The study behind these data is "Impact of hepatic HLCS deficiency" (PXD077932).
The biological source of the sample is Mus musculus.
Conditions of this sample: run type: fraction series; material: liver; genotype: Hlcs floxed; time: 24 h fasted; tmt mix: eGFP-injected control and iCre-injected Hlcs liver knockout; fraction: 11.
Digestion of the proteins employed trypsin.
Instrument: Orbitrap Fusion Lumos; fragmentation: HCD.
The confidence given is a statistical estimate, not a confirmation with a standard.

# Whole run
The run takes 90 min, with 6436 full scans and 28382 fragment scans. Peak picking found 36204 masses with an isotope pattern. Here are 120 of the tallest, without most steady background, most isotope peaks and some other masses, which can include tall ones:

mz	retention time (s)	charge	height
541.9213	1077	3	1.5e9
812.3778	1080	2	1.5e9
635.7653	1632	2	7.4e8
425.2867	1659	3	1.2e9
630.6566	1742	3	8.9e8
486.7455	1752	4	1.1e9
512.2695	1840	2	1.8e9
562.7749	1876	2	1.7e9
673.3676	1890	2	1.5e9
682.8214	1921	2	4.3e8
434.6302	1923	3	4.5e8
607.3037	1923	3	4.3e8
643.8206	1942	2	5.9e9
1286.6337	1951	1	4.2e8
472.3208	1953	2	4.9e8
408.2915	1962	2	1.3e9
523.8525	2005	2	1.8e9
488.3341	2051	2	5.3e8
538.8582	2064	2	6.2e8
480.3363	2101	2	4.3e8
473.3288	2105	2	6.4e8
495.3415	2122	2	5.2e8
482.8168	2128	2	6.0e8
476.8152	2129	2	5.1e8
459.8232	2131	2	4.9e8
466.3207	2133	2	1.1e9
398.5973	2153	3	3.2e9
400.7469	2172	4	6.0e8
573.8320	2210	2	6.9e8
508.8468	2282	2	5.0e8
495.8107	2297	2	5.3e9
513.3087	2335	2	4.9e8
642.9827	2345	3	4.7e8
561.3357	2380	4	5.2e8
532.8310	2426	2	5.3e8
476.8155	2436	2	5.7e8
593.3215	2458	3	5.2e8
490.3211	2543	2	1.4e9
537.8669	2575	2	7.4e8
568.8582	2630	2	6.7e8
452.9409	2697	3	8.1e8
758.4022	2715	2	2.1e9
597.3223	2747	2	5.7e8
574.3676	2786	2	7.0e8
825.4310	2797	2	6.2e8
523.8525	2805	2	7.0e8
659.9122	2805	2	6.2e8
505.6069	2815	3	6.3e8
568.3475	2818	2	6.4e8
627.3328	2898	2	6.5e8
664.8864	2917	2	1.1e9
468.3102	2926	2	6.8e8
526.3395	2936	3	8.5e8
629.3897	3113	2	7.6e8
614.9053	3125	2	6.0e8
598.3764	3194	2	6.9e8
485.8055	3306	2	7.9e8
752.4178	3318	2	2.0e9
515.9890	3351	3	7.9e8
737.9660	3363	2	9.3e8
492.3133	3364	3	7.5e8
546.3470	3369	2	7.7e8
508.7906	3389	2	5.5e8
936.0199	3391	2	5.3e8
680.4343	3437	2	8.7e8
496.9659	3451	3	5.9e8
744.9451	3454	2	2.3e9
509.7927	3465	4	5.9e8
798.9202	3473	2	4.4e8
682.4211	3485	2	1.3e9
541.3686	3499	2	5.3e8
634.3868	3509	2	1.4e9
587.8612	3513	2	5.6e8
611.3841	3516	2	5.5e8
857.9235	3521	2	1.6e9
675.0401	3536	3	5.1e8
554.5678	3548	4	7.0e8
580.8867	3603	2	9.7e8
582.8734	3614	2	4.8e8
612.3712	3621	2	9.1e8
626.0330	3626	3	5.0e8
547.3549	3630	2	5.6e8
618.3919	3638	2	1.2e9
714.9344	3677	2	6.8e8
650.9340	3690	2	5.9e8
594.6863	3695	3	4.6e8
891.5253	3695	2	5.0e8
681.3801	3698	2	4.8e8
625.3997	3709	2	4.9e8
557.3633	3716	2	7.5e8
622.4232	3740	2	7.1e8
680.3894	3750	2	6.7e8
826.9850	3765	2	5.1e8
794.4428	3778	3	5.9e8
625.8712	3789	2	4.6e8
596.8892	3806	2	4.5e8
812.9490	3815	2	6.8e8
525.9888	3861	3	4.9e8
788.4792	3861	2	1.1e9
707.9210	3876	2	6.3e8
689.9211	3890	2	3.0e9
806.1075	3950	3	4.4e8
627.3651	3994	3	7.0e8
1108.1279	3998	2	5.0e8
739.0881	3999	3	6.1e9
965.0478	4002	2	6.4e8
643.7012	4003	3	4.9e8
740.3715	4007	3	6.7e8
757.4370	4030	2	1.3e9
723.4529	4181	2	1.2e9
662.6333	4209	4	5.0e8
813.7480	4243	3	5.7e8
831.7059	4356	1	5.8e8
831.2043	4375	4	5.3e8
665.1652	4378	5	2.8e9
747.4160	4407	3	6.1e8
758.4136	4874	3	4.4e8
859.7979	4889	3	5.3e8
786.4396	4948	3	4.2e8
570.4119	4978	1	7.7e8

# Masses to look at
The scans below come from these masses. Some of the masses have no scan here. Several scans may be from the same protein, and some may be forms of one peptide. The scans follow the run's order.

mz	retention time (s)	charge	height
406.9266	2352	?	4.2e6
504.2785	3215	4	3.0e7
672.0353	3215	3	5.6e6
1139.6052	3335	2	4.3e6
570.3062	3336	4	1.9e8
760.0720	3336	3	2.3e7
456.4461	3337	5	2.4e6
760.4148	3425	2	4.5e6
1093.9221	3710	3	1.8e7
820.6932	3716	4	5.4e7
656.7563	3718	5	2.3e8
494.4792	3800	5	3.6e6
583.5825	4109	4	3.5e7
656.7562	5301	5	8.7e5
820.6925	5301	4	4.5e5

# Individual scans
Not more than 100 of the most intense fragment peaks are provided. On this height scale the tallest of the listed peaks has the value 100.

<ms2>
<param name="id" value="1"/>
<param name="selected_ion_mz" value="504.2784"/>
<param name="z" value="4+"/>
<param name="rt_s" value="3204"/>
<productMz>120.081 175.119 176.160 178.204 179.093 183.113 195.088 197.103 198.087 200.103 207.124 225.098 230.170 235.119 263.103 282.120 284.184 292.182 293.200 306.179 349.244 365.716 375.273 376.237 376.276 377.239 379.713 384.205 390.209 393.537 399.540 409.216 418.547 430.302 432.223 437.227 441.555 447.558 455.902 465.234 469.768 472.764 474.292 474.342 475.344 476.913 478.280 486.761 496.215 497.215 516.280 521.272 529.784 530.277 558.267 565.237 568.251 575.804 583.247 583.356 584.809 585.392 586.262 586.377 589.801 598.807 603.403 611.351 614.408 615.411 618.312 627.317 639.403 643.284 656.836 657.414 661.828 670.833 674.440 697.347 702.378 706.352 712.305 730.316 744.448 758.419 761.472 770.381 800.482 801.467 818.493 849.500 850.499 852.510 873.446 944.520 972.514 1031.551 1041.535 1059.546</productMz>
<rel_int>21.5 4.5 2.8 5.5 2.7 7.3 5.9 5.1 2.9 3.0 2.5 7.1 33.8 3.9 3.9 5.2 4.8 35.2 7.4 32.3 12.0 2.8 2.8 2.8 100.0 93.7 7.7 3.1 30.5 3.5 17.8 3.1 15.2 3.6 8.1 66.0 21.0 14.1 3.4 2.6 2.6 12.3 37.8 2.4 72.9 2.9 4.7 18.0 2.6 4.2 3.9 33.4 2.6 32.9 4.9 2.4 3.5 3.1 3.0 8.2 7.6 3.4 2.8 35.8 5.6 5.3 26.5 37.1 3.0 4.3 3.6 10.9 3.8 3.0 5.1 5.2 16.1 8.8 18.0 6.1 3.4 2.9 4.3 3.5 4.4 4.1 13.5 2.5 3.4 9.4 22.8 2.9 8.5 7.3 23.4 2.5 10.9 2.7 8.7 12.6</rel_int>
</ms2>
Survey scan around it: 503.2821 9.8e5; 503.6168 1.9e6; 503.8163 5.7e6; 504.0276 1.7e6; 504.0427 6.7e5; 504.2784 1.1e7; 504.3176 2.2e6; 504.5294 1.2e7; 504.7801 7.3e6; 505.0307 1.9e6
Interpretation: [TMT6plex]-FPHFDVSHGSAQVK[TMT6plex] 99%
Peak annotations:
* 376.276 = y1
* 475.344 = y2
* 603.403 = y3
* 674.440 = y4
* 761.472 = y5
* 818.493 = y6
* 478.280 = y7(2+)
* 702.378 = y11(2+)
* 377.239 = b1
* 474.292 = b2
* 611.351 = b3
* 306.179 = b3(2+)
* 758.419 = b4
* 379.713 = b4(2+)
* 873.446 = b5
* 437.227 = b5(2+)
* 972.514 = b6
* 486.761 = b6(2+)
* 1059.546 = b7
* 530.277 = b7(2+)
* 598.807 = b8(2+)
* 399.540 = b8(3+)
* 627.317 = b9(2+)
* 418.547 = b9(3+)
* 670.833 = b10(2+)
* 447.558 = b10(3+)
* 706.352 = b11(2+)
* 770.381 = b12(2+)
* 585.392 = y3-18
* 586.377 = y3-17
* 657.414 = y4-17
* 744.448 = y5-17
* 800.482 = y6-18
* 801.467 = y6-17
* 469.768 = y7-17(2+)
* 1041.535 = b7-18
* 521.272 = b7-18(2+)
* 589.801 = b8-18(2+)
* 618.312 = b9-18(2+)
* 661.828 = b10-18(2+)
* 697.347 = b11-18(2+)
* 349.244 = a1
* 583.356 = a3
* 944.520 = a6
* 1031.551 = a7
* 195.088 = int HG
* 197.103 = int SH-28
* 200.103 = int AQ
* 207.124 = int PH-28
* 225.098 = int SH
* 235.119 = int PH
* 263.103 = int FD
* 282.120 = int SHG
* 497.215 = int PHFD
* 120.081 = imm(F)
* 230.170 = cleaved tag

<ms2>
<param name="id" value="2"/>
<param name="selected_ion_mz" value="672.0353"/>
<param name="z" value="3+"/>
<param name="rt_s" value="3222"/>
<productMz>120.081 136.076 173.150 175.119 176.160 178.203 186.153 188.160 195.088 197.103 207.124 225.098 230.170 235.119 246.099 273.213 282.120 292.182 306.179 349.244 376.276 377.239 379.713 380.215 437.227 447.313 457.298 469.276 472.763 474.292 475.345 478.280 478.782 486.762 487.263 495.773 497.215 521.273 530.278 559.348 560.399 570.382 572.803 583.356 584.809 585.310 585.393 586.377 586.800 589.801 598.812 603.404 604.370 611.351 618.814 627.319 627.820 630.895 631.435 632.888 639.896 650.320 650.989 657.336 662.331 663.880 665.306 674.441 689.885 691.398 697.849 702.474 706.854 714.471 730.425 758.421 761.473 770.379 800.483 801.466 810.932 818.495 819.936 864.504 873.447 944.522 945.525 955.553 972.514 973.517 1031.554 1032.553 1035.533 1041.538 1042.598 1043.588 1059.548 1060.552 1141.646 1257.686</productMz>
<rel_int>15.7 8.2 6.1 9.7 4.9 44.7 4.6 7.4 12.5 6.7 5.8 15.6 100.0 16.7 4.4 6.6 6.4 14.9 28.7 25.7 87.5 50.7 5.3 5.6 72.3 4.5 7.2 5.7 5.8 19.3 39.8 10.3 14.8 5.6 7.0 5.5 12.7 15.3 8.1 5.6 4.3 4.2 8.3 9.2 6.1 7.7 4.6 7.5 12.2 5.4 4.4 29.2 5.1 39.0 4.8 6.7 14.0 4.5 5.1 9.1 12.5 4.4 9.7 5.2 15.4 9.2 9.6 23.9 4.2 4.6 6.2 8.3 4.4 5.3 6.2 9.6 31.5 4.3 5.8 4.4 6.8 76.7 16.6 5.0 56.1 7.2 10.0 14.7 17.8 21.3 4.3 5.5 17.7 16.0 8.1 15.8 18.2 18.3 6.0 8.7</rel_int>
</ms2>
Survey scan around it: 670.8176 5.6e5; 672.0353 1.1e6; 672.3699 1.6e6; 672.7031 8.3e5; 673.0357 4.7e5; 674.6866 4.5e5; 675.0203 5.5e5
The same neutral mass as scan 1, at another charge and at about the same time. Recurring here: scan 1's b12(2+), y1, y2, y3, y4, y5, y6 and y7(2+).
Interpretation: [TMT6plex]-FPHFDVSHGSAQVK[TMT6plex] 99%
Peak annotations:
* 376.276 = y1
* 475.345 = y2
* 603.404 = y3
* 674.441 = y4
* 761.473 = y5
* 818.495 = y6
* 955.553 = y7
* 478.280 = y7(2+)
* 1141.646 = y9
* 377.239 = b1
* 474.292 = b2
* 611.351 = b3
* 306.179 = b3(2+)
* 758.421 = b4
* 379.713 = b4(2+)
* 873.447 = b5
* 437.227 = b5(2+)
* 972.514 = b6
* 486.762 = b6(2+)
* 1059.548 = b7
* 530.278 = b7(2+)
* 598.812 = b8(2+)
* 627.319 = b9(2+)
* 770.379 = b12(2+)
* 585.393 = y3-18
* 586.377 = y3-17
* 800.483 = y6-18
* 801.466 = y6-17
* 469.276 = y7-18(2+)
* 1041.538 = b7-18
* 521.273 = b7-18(2+)
* 589.801 = b8-18(2+)
* 349.244 = a1
* 583.356 = a3
* 730.425 = a4
* 944.522 = a6
* 1031.554 = a7
* 195.088 = int HG
* 197.103 = int SH-28
* 207.124 = int PH-28
* 225.098 = int SH
* 235.119 = int PH
* 282.120 = int SHG
* 497.215 = int PHFD
* 120.081 = imm(F)
* 230.170 = cleaved tag
* 973.517 = b6 iso1
* 1032.553 = a7 iso1
* 1060.552 = b7 iso1

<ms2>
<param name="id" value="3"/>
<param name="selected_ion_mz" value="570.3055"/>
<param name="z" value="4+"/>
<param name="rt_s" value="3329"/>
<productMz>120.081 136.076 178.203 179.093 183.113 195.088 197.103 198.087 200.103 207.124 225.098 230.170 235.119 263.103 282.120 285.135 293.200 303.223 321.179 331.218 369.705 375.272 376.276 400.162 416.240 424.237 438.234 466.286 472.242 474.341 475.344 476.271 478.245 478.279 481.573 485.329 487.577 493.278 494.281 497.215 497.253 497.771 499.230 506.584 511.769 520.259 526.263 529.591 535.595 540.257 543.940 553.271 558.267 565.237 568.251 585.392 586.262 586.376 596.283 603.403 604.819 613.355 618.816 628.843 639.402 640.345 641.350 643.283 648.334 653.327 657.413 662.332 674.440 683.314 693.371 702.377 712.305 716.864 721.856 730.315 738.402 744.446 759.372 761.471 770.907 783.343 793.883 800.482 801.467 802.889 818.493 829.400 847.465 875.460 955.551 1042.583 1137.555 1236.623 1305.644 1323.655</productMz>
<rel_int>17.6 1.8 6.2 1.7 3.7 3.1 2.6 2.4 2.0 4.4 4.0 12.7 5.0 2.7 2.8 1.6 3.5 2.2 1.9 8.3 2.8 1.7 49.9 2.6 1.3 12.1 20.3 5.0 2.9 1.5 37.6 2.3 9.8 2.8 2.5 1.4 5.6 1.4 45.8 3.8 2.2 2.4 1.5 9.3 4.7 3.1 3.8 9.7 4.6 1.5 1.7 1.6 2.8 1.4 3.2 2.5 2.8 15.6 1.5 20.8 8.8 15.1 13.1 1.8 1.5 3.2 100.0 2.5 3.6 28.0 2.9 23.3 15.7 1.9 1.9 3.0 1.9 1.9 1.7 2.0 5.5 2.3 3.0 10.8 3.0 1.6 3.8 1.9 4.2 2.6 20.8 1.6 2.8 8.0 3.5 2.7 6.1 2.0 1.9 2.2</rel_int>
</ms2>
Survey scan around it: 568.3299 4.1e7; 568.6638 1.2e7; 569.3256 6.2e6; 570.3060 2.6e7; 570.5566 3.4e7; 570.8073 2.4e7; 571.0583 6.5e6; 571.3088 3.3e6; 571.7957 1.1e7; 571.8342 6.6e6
Compared with scan 1, this peptide measures about 264.11 Da heavier. Recurring here: scan 1's y1, y2, y3, y4, y5, y6, y7(2+) and y11(2+). Moved by the same mass, divided by the ion's charge: scan 1's b1 to 641.350 (b3 here), b2 to 738.402 (b4 here), b3 to 875.460 (b5 here), b3(2+) to 438.234 (b5(2+) here), b4(2+) to 511.769 (b6(2+) here).
Interpretation: [TMT6plex]-TYFPHFDVSHGSAQVK[TMT6plex] 99%
Peak annotations:
* 376.276 = y1
* 475.344 = y2
* 603.403 = y3
* 674.440 = y4
* 761.471 = y5
* 818.493 = y6
* 955.551 = y7
* 478.279 = y7(2+)
* 1042.583 = y8
* 628.843 = y10(2+)
* 702.377 = y11(2+)
* 770.907 = y12(2+)
* 331.218 = b1
* 494.281 = b2
* 641.350 = b3
* 738.402 = b4
* 875.460 = b5
* 438.234 = b5(2+)
* 511.769 = b6(2+)
* 1137.555 = b7
* 1236.623 = b8
* 618.816 = b8(2+)
* 1323.655 = b9
* 662.332 = b9(2+)
* 487.577 = b10(3+)
* 759.372 = b11(2+)
* 506.584 = b11(3+)
* 802.889 = b12(2+)
* 535.595 = b12(3+)
* 585.392 = y3-18
* 586.376 = y3-17
* 657.413 = y4-17
* 744.446 = y5-17
* 800.482 = y6-18
* 801.467 = y6-17
* 693.371 = y11-18(2+)
* 476.271 = b2-18
* 1305.644 = b9-18
* 653.327 = b9-18(2+)
* 721.856 = b10-18(2+)
* 793.883 = b12-18(2+)
* 829.400 = b13-18(2+)
* 303.223 = a1
* 466.286 = a2
* 613.355 = a3
* 847.465 = a5
* 195.088 = int HG
* 197.103 = int SH-28
* 200.103 = int AQ
* 207.124 = int PH-28
* 225.098 = int SH
* 235.119 = int PH
* 263.103 = int FD
* 282.120 = int SHG
* 285.135 = int HF
* 400.162 = int HFD
* 497.215 = int PHFD
* 499.230 = int HFDV
* 596.283 = int PHFDV
* 683.314 = int PHFDVS
* 120.081 = imm(F)
* 136.076 = imm(Y)
* 230.170 = cleaved tag

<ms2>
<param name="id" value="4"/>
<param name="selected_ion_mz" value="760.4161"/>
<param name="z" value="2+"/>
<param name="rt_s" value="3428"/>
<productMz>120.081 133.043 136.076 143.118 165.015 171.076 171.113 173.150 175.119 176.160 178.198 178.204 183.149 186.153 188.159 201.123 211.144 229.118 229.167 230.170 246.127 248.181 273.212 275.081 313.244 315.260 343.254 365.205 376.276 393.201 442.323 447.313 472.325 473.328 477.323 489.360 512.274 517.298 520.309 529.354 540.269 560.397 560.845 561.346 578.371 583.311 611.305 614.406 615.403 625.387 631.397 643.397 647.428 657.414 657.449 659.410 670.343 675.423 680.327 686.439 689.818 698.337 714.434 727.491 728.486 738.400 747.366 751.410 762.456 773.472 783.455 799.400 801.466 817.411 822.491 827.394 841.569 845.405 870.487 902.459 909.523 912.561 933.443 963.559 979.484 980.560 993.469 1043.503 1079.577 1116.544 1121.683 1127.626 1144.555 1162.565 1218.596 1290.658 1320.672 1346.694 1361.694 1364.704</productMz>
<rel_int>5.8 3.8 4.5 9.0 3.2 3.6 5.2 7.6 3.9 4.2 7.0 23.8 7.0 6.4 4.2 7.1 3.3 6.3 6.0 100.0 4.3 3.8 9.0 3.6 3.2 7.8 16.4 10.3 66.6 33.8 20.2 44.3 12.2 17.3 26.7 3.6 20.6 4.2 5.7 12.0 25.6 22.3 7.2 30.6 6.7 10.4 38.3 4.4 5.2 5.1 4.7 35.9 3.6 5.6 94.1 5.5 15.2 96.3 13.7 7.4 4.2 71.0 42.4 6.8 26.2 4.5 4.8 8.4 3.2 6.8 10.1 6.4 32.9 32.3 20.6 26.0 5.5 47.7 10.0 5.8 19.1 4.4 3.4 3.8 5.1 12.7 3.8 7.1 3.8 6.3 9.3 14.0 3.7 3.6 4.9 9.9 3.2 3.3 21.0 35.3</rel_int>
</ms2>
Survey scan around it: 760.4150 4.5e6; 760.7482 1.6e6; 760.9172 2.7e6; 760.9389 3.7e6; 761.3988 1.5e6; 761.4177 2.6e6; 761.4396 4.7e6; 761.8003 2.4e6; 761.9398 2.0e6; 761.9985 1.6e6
Interpretation: [TMT6plex]-M[Dioxidation]FASFPTTK[TMT6plex] 90%
Peak annotations:
* 376.276 = y1
* 477.323 = y2
* 578.371 = y3
* 675.423 = y4
* 822.491 = y5
* 909.523 = y6
* 980.560 = y7
* 1127.626 = y8
* 393.201 = b1
* 540.269 = b2
* 611.305 = b3
* 698.337 = b4
* 845.405 = b5
* 1043.503 = b7
* 1144.555 = b8
* 561.346 = y3-17
* 657.414 = y4-18
* 680.327 = b4-18
* 827.394 = b5-18
* 365.205 = a1
* 512.274 = a2
* 583.311 = a3
* 670.343 = a4
* 817.411 = a5
* 751.410 = prec-18(2+)
* 120.081 = imm(F)
* 230.170 = cleaved tag

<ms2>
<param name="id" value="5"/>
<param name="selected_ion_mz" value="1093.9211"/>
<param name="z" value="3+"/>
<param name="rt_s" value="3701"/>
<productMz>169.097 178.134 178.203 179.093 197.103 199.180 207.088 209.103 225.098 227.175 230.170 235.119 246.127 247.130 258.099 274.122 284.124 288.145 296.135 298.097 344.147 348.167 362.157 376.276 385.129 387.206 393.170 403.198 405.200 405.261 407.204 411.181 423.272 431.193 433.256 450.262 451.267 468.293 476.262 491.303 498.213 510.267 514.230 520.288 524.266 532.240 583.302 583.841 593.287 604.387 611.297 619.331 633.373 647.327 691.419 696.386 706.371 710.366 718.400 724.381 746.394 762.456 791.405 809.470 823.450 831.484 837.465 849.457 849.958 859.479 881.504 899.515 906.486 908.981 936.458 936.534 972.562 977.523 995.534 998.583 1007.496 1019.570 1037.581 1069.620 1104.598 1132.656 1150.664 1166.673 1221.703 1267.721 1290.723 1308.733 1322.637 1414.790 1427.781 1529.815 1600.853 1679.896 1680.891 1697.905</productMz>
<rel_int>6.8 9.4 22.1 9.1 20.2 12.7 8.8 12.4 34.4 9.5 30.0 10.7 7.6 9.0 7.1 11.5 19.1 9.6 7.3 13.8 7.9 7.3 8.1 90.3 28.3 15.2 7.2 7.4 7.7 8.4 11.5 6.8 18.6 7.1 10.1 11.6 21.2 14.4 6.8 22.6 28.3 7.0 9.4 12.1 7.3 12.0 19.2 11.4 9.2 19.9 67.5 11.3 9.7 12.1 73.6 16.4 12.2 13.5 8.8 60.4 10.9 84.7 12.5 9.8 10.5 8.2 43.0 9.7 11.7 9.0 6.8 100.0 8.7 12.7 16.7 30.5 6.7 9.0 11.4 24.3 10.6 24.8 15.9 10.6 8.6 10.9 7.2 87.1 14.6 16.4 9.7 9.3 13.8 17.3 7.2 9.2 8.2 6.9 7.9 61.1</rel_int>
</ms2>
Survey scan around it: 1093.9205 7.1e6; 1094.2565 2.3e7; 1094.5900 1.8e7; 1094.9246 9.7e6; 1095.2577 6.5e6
Interpretation: LLSHC[Carbamidomethyl]LLVTLASHHPADFTPAVHASLDK[TMT6plex] 99%
Peak annotations:
* 376.276 = y1
* 491.303 = y2
* 604.387 = y3
* 691.419 = y4
* 762.456 = y5
* 899.515 = y6
* 450.262 = y6(2+)
* 998.583 = y7
* 1069.620 = y8
* 1166.673 = y9
* 583.841 = y9(2+)
* 1267.721 = y10
* 1414.790 = y11
* 1529.815 = y12
* 1600.853 = y13
* 1697.905 = y14
* 849.457 = y14(2+)
* 227.175 = b2
* 451.267 = b4
* 611.297 = b5
* 724.381 = b6
* 837.465 = b7
* 936.534 = b8
* 1037.581 = b9
* 1150.664 = b10
* 1221.703 = b11
* 1308.733 = b12
* 1679.896 = b15
* 881.504 = y6-18
* 1680.891 = y14-17
* 908.981 = y15-18(2+)
* 433.256 = b4-18
* 593.287 = b5-18
* 706.371 = b6-18
* 1019.570 = b9-18
* 1132.656 = b10-18
* 1290.723 = b12-18
* 1427.781 = b13-18
* 199.180 = a2
* 423.272 = a4
* 583.302 = a5
* 696.386 = a6
* 809.470 = a7
* 169.097 = int PA
* 197.103 = int SH-28
* 207.088 = int SH-18
* 209.103 = int HA
* 225.098 = int SH
* 235.119 = int HP
* 246.127 = int C[Carbamidomethyl]L-28
* 274.122 = int C[Carbamidomethyl]L
* 284.124 = int PAD
* 296.135 = int ASH
* 298.097 = int HC[Carbamidomethyl]
* 344.147 = int SHH-18
* 362.157 = int SHH
* 385.129 = int SHC[Carbamidomethyl]
* 387.206 = int C[Carbamidomethyl]LL
* 411.181 = int HC[Carbamidomethyl]L
* 431.193 = int PADF
* 476.262 = int PAVHA
* 498.213 = int LSHC[Carbamidomethyl]
* 524.266 = int HC[Carbamidomethyl]LL
* 532.240 = int PADFT
* 230.170 = cleaved tag
* 849.958 = y14(2+) iso1

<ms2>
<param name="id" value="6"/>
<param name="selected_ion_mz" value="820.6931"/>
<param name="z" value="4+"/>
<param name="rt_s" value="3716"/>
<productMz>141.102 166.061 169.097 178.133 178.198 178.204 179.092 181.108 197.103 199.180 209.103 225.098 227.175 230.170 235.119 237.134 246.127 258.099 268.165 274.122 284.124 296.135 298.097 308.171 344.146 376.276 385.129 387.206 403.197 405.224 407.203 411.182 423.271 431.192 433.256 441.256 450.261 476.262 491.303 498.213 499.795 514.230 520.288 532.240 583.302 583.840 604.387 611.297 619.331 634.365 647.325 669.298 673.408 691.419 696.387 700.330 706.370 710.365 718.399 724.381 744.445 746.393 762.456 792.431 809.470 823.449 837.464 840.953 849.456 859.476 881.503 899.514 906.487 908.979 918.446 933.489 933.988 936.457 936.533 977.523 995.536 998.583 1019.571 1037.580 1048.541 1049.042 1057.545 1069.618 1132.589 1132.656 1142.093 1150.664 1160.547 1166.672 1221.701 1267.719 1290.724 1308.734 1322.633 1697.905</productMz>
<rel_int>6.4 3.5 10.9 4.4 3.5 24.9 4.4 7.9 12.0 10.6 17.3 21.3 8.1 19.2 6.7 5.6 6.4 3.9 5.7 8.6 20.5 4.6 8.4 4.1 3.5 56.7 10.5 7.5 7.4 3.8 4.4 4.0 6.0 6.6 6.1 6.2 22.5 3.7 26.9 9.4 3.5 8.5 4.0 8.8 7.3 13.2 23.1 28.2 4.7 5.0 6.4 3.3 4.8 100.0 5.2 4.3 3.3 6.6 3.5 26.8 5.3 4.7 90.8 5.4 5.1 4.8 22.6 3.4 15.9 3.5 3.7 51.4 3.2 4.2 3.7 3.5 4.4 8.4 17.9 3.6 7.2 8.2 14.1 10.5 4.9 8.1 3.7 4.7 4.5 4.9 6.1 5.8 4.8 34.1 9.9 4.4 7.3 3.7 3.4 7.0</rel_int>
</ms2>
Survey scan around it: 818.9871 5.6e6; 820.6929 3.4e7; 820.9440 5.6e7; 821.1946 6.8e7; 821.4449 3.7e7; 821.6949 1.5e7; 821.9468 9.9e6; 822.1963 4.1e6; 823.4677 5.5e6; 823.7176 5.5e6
Same neutral mass as scan 5, in a different charge state and at about the same time. The peaks in common include that scan's y6(2+), y7, y8, y9, y9(2+), y10, y14 and y14(2+).
Interpretation: LLSHC[Carbamidomethyl]LLVTLASHHPADFTPAVHASLDK[TMT6plex] 99%
Peak annotations:
* 376.276 = y1
* 491.303 = y2
* 604.387 = y3
* 691.419 = y4
* 762.456 = y5
* 899.514 = y6
* 450.261 = y6(2+)
* 998.583 = y7
* 499.795 = y7(2+)
* 1069.618 = y8
* 1166.672 = y9
* 583.840 = y9(2+)
* 1267.719 = y10
* 634.365 = y10(2+)
* 1697.905 = y14
* 849.456 = y14(2+)
* 227.175 = b2
* 611.297 = b5
* 724.381 = b6
* 837.464 = b7
* 936.533 = b8
* 1037.580 = b9
* 1150.664 = b10
* 1221.701 = b11
* 1308.734 = b12
* 933.489 = b17(2+)
* 1057.545 = b19(2+)
* 673.408 = y4-18
* 744.445 = y5-18
* 881.503 = y6-18
* 441.256 = y6-18(2+)
* 908.979 = y15-18(2+)
* 433.256 = b4-18
* 706.370 = b6-18
* 1019.571 = b9-18
* 1132.656 = b10-18
* 1290.724 = b12-18
* 1048.541 = b19-18(2+)
* 1132.589 = b21-18(2+)
* 199.180 = a2
* 583.302 = a5
* 696.387 = a6
* 809.470 = a7
* 141.102 = int PA-28
* 169.097 = int PA
* 181.108 = int HA-28
* 197.103 = int SH-28
* 209.103 = int HA
* 225.098 = int SH
* 235.119 = int HP
* 237.134 = int VH
* 246.127 = int C[Carbamidomethyl]L-28
* 268.165 = int PAV
* 274.122 = int C[Carbamidomethyl]L
* 284.124 = int PAD
* 296.135 = int ASH
* 298.097 = int HC[Carbamidomethyl]
* 308.171 = int AVH
* 385.129 = int SHC[Carbamidomethyl]
* 387.206 = int C[Carbamidomethyl]LL
* 405.224 = int PAVH
* 411.182 = int HC[Carbamidomethyl]L
* 431.192 = int PADF
* 476.262 = int PAVHA
* 498.213 = int LSHC[Carbamidomethyl]
* 532.240 = int PADFT
* 230.170 = cleaved tag
* 933.988 = b17(2+) iso1
* 1049.042 = b19-18(2+) iso1

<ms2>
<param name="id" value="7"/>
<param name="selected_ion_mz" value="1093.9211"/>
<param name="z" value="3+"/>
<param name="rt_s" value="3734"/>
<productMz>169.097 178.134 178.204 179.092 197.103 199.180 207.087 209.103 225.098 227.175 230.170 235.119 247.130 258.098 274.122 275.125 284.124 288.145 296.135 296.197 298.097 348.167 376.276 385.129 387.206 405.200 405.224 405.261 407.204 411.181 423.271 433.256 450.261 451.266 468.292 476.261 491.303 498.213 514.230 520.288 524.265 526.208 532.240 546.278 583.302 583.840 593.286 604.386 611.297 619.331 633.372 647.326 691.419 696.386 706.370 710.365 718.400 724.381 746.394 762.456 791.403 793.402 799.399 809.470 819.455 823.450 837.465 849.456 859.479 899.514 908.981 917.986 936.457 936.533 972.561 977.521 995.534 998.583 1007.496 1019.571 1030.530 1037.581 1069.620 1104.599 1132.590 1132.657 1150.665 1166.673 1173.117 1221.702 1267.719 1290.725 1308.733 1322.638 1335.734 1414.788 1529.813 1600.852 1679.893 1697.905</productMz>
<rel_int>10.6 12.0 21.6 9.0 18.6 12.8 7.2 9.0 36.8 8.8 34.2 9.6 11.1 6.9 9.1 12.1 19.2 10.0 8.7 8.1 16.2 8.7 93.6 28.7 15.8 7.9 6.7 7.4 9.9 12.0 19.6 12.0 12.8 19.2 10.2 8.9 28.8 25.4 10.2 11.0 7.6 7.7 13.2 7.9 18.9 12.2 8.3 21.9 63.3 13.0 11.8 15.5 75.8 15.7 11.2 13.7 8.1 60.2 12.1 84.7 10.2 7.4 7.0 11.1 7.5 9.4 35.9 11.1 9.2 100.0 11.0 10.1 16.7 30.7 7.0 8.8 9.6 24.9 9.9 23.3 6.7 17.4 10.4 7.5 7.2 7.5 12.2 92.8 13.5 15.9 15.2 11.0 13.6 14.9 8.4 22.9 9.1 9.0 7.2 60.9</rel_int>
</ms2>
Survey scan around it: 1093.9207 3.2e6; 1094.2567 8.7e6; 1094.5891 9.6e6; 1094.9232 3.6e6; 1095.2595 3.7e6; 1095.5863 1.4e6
The same precursor as scan 5. The peaks in common include scan 5's y9, y9(2+), y10, y11, y12, y13, y14 and y14(2+).
Interpretation: LLSHC[Carbamidomethyl]LLVTLASHHPADFTPAVHASLDK[TMT6plex] 99%
Peak annotations:
* 376.276 = y1
* 491.303 = y2
* 604.386 = y3
* 691.419 = y4
* 762.456 = y5
* 899.514 = y6
* 450.261 = y6(2+)
* 998.583 = y7
* 1069.620 = y8
* 1166.673 = y9
* 583.840 = y9(2+)
* 1267.719 = y10
* 1414.788 = y11
* 1529.813 = y12
* 1600.852 = y13
* 1697.905 = y14
* 849.456 = y14(2+)
* 917.986 = y15(2+)
* 227.175 = b2
* 451.266 = b4
* 611.297 = b5
* 724.381 = b6
* 837.465 = b7
* 936.533 = b8
* 1037.581 = b9
* 1150.665 = b10
* 1221.702 = b11
* 1308.733 = b12
* 1679.893 = b15
* 908.981 = y15-18(2+)
* 296.197 = b3-18
* 433.256 = b4-18
* 593.286 = b5-18
* 706.370 = b6-18
* 819.455 = b7-18
* 1019.571 = b9-18
* 1132.657 = b10-18
* 1290.725 = b12-18
* 1132.590 = b21-18(2+)
* 199.180 = a2
* 423.271 = a4
* 583.302 = a5
* 696.386 = a6
* 809.470 = a7
* 169.097 = int PA
* 197.103 = int SH-28
* 207.087 = int SH-18
* 209.103 = int HA
* 225.098 = int SH
* 235.119 = int HP
* 247.130 = int HH-28
* 274.122 = int C[Carbamidomethyl]L
* 275.125 = int HH
* 284.124 = int PAD
* 296.135 = int ASH
* 298.097 = int HC[Carbamidomethyl]
* 385.129 = int SHC[Carbamidomethyl]
* 387.206 = int C[Carbamidomethyl]LL
* 405.224 = int PAVH
* 411.181 = int HC[Carbamidomethyl]L
* 476.261 = int PAVHA
* 498.213 = int LSHC[Carbamidomethyl]
* 524.265 = int HC[Carbamidomethyl]LL
* 532.240 = int PADFT
* 230.170 = cleaved tag

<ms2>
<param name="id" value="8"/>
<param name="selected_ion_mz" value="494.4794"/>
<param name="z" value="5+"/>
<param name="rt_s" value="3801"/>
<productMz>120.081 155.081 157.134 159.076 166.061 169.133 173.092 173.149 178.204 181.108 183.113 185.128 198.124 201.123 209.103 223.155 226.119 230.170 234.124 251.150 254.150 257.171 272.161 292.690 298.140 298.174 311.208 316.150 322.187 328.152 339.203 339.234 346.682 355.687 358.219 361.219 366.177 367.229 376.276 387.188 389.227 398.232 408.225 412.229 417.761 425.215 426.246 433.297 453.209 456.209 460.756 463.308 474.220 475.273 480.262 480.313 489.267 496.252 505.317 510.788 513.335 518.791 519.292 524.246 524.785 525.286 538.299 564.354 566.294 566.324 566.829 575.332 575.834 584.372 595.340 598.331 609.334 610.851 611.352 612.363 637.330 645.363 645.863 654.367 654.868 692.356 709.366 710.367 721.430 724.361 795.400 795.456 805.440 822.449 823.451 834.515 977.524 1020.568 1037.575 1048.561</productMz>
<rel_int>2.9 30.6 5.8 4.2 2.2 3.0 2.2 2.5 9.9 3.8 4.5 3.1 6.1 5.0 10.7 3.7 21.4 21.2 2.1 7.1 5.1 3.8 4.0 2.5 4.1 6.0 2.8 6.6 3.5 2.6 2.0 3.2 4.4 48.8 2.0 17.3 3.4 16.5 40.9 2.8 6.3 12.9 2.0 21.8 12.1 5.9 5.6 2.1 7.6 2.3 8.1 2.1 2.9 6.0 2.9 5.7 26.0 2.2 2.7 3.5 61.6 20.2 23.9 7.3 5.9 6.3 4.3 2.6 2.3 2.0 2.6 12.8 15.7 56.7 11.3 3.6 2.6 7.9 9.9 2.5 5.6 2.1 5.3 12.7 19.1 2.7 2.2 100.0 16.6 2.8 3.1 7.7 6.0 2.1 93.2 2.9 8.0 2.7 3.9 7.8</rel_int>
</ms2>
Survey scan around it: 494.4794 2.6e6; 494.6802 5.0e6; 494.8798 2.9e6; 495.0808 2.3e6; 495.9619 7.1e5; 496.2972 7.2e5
Interpretation: [TMT6plex]-HLDDLPGALSALSDLHAHK[TMT6plex] 99%
Peak annotations:
* 376.276 = y1
* 513.335 = y2
* 257.171 = y2(2+)
* 584.372 = y3
* 292.690 = y3(2+)
* 721.430 = y4
* 361.219 = y4(2+)
* 834.515 = y5
* 417.761 = y5(2+)
* 475.273 = y6(2+)
* 518.791 = y7(2+)
* 575.332 = y8(2+)
* 610.851 = y9(2+)
* 654.367 = y10(2+)
* 367.229 = b1
* 480.313 = b2
* 595.340 = b3
* 298.174 = b3(2+)
* 710.367 = b4
* 355.687 = b4(2+)
* 823.451 = b5
* 412.229 = b5(2+)
* 460.756 = b6(2+)
* 977.524 = b7
* 489.267 = b7(2+)
* 1048.561 = b8
* 524.785 = b8(2+)
* 566.324 = y8-18(2+)
* 645.363 = y10-18(2+)
* 692.356 = b4-18
* 346.682 = b4-18(2+)
* 805.440 = b5-18
* 480.262 = b7-18(2+)
* 339.234 = a1
* 795.456 = a5
* 1020.568 = a8
* 155.081 = int PG
* 157.134 = int AL-28
* 159.076 = int SA
* 181.108 = int HA-28
* 183.113 = int LS-18
* 185.128 = int AL
* 201.123 = int LS
* 209.103 = int HA
* 223.155 = int LH-28
* 226.119 = int PGA
* 251.150 = int LH
* 254.150 = int ALS-18
* 272.161 = int ALS
* 298.140 = int LSD-18
* 316.150 = int LSD
* 322.187 = int LHA
* 339.203 = int LPGA
* 366.177 = int DLH
* 387.188 = int ALSD
* 453.209 = int SDLH
* 230.170 = cleaved tag
* 519.292 = y7(2+) iso1
* 525.286 = b8(2+) iso1
* 566.829 = y8-18(2+) iso1
* 575.834 = y8(2+) iso1
* 611.352 = y9(2+) iso1
* 654.868 = y10(2+) iso1

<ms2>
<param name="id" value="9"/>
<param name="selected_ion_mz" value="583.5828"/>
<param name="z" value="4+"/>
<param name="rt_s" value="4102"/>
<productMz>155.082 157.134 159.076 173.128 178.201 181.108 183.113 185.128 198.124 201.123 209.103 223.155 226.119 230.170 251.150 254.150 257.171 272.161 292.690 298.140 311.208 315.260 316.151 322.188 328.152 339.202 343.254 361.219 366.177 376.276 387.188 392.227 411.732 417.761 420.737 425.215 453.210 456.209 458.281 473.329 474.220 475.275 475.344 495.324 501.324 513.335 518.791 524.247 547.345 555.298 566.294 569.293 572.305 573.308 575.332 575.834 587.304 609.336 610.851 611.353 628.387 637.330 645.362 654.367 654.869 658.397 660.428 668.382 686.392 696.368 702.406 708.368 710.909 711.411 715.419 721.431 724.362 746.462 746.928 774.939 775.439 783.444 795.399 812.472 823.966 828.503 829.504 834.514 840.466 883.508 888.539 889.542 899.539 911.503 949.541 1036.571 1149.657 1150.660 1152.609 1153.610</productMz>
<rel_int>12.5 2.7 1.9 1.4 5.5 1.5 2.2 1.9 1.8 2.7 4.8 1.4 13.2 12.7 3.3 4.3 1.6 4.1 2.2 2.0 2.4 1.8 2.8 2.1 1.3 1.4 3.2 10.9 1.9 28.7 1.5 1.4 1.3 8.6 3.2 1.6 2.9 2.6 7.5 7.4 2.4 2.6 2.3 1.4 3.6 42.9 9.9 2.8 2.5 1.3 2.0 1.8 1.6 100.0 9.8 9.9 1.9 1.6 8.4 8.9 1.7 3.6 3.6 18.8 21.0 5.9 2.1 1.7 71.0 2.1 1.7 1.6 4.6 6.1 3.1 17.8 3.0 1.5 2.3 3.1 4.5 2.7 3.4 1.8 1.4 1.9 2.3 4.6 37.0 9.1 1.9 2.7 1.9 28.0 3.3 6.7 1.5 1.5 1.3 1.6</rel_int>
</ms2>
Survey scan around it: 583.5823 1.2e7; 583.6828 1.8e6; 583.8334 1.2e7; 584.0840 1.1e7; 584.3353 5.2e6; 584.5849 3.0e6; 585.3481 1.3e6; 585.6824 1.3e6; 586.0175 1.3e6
Against scan 8, this peptide measures about 137.06 Da lighter. Shared peaks include scan 8's y4(2+), y5, y5(2+), y6(2+), y7(2+), y8(2+), y9(2+) and y10(2+). Shifted by that mass: that scan's b2 to 343.254 (b1 here), b3 to 458.281 (b2 here), b4 to 573.308 (b3 here), b5 to 686.392 (b4 here), b7 to 840.466 (b6 here).
Interpretation: [TMT6plex]-LDDLPGALSALSDLHAHK[TMT6plex] 99%
Peak annotations:
* 376.276 = y1
* 513.335 = y2
* 257.171 = y2(2+)
* 292.690 = y3(2+)
* 721.431 = y4
* 361.219 = y4(2+)
* 834.514 = y5
* 417.761 = y5(2+)
* 949.541 = y6
* 475.275 = y6(2+)
* 1036.571 = y7
* 518.791 = y7(2+)
* 1149.657 = y8
* 575.332 = y8(2+)
* 610.851 = y9(2+)
* 654.367 = y10(2+)
* 710.909 = y11(2+)
* 774.939 = y13(2+)
* 343.254 = b1
* 458.281 = b2
* 573.308 = b3
* 686.392 = b4
* 783.444 = b5
* 840.466 = b6
* 911.503 = b7
* 495.324 = y2-18
* 645.362 = y10-18(2+)
* 555.298 = b3-18
* 668.382 = b4-18
* 315.260 = a1
* 658.397 = a4
* 812.472 = a6
* 883.508 = a7
* 155.082 = int PG
* 157.134 = int AL-28
* 159.076 = int SA
* 173.128 = int LS-28
* 181.108 = int HA-28
* 183.113 = int LS-18
* 185.128 = int AL
* 201.123 = int LS
* 209.103 = int HA
* 223.155 = int LH-28
* 226.119 = int PGA
* 251.150 = int LH
* 254.150 = int ALS-18
* 272.161 = int ALS
* 298.140 = int LSD-18
* 316.151 = int LSD
* 322.188 = int LHA
* 339.202 = int LPGA
* 366.177 = int DLH
* 387.188 = int ALSD
* 453.210 = int SDLH
* 230.170 = cleaved tag
* 575.834 = y8(2+) iso1
* 611.353 = y9(2+) iso1
* 654.869 = y10(2+) iso1
* 711.411 = y11(2+) iso1
* 775.439 = y13(2+) iso1
* 1150.660 = y8 iso1

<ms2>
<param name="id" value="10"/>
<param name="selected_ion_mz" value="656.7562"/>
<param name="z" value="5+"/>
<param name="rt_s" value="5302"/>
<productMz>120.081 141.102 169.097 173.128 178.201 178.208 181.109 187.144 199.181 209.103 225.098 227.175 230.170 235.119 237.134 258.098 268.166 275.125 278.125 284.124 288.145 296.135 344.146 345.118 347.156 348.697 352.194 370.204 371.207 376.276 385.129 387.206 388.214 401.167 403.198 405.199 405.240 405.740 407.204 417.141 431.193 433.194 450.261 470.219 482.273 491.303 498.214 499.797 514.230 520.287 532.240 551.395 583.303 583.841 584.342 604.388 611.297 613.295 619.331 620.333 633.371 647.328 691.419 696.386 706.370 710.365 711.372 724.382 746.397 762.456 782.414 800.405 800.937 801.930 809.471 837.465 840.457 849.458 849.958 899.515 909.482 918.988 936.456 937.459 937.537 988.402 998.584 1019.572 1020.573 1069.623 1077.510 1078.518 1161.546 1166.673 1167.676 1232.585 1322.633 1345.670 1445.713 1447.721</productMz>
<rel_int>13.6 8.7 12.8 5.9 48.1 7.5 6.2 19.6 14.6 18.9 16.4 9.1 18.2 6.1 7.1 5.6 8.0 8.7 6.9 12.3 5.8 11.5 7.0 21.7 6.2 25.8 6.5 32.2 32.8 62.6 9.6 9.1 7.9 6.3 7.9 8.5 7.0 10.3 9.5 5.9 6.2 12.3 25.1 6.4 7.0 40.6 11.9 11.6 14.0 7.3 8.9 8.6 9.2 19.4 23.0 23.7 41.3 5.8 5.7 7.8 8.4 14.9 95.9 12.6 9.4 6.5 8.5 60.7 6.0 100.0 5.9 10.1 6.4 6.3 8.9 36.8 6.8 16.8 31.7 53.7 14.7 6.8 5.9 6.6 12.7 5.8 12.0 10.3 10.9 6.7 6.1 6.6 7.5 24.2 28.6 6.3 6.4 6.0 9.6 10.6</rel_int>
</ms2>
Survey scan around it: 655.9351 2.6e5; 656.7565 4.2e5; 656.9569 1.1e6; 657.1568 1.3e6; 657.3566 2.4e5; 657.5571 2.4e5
Same neutral mass as scan 6, at another charge, but 26 min later. Shared peaks include scan 6's y6, y6(2+), y7, y7(2+), y8, y9, y9(2+) and y14(2+).
Interpretation: LLSHC[Carbamidomethyl]LLVTLASHHPADFTPAVHASLDK[TMT6plex] 99%
Peak annotations:
* 376.276 = y1
* 491.303 = y2
* 604.388 = y3
* 691.419 = y4
* 762.456 = y5
* 899.515 = y6
* 450.261 = y6(2+)
* 998.584 = y7
* 499.797 = y7(2+)
* 1069.623 = y8
* 1166.673 = y9
* 583.841 = y9(2+)
* 800.937 = y13(2+)
* 849.458 = y14(2+)
* 227.175 = b2
* 611.297 = b5
* 724.382 = b6
* 837.465 = b7
* 840.457 = b15(2+)
* 909.482 = y15-17(2+)
* 706.370 = b6-18
* 1019.572 = b9-18
* 199.181 = a2
* 583.303 = a5
* 696.386 = a6
* 809.471 = a7
* 141.102 = int PA-28
* 169.097 = int PA
* 181.109 = int HA-28
* 209.103 = int HA
* 225.098 = int SH
* 235.119 = int HP
* 237.134 = int VH
* 268.166 = int PAV
* 275.125 = int HH
* 278.125 = int ASH-18
* 284.124 = int PAD
* 296.135 = int ASH
* 385.129 = int SHC[Carbamidomethyl]
* 387.206 = int C[Carbamidomethyl]LL
* 431.193 = int PADF
* 433.194 = int ASHH
* 498.214 = int LSHC[Carbamidomethyl]
* 532.240 = int PADFT
* 120.081 = imm(F)
* 230.170 = cleaved tag
* 584.342 = y9(2+) iso1
* 849.958 = y14(2+) iso1
* 1020.573 = b9-18 iso1
* 1167.676 = y9 iso1

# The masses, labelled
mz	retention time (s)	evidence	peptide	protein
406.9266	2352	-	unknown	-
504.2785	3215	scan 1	[TMT6plex]-FPHFDVSHGSAQVK[TMT6plex]	Hba (or a close relative)
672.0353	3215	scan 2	[TMT6plex]-FPHFDVSHGSAQVK[TMT6plex]	Hba (or a close relative)
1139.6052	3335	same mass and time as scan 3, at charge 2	[TMT6plex]-TYFPHFDVSHGSAQVK[TMT6plex]	Hba (or a close relative)
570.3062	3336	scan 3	[TMT6plex]-TYFPHFDVSHGSAQVK[TMT6plex]	Hba (or a close relative)
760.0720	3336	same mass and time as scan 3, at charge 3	[TMT6plex]-TYFPHFDVSHGSAQVK[TMT6plex]	Hba (or a close relative)
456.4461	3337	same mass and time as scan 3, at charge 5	[TMT6plex]-TYFPHFDVSHGSAQVK[TMT6plex]	Hba (or a close relative)
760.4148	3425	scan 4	[TMT6plex]-M[Dioxidation]FASFPTTK[TMT6plex]	Hba (or a close relative)
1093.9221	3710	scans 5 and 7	LLSHC[Carbamidomethyl]LLVTLASHHPADFTPAVHASLDK[TMT6plex]	Hba (or a close relative)
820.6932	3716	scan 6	LLSHC[Carbamidomethyl]LLVTLASHHPADFTPAVHASLDK[TMT6plex]	Hba (or a close relative)
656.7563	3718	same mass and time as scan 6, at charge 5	LLSHC[Carbamidomethyl]LLVTLASHHPADFTPAVHASLDK[TMT6plex]	Hba (or a close relative)
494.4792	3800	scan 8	[TMT6plex]-HLDDLPGALSALSDLHAHK[TMT6plex]	Hba (or a close relative)
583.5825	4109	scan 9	[TMT6plex]-LDDLPGALSALSDLHAHK[TMT6plex]	Hba (or a close relative)
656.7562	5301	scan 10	LLSHC[Carbamidomethyl]LLVTLASHHPADFTPAVHASLDK[TMT6plex]	Hba (or a close relative)
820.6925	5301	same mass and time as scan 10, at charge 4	LLSHC[Carbamidomethyl]LLVTLASHHPADFTPAVHASLDK[TMT6plex]	Hba (or a close relative)

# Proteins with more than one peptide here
- Scans 1, 2, 3, 4, 5, 6, 7, 8, 9 and 10: 6 peptides of Hemoglobin subunit alpha (Hba, P01942). These scans cover residues 33-57, 73-91 and 101-128 of its 142 residues.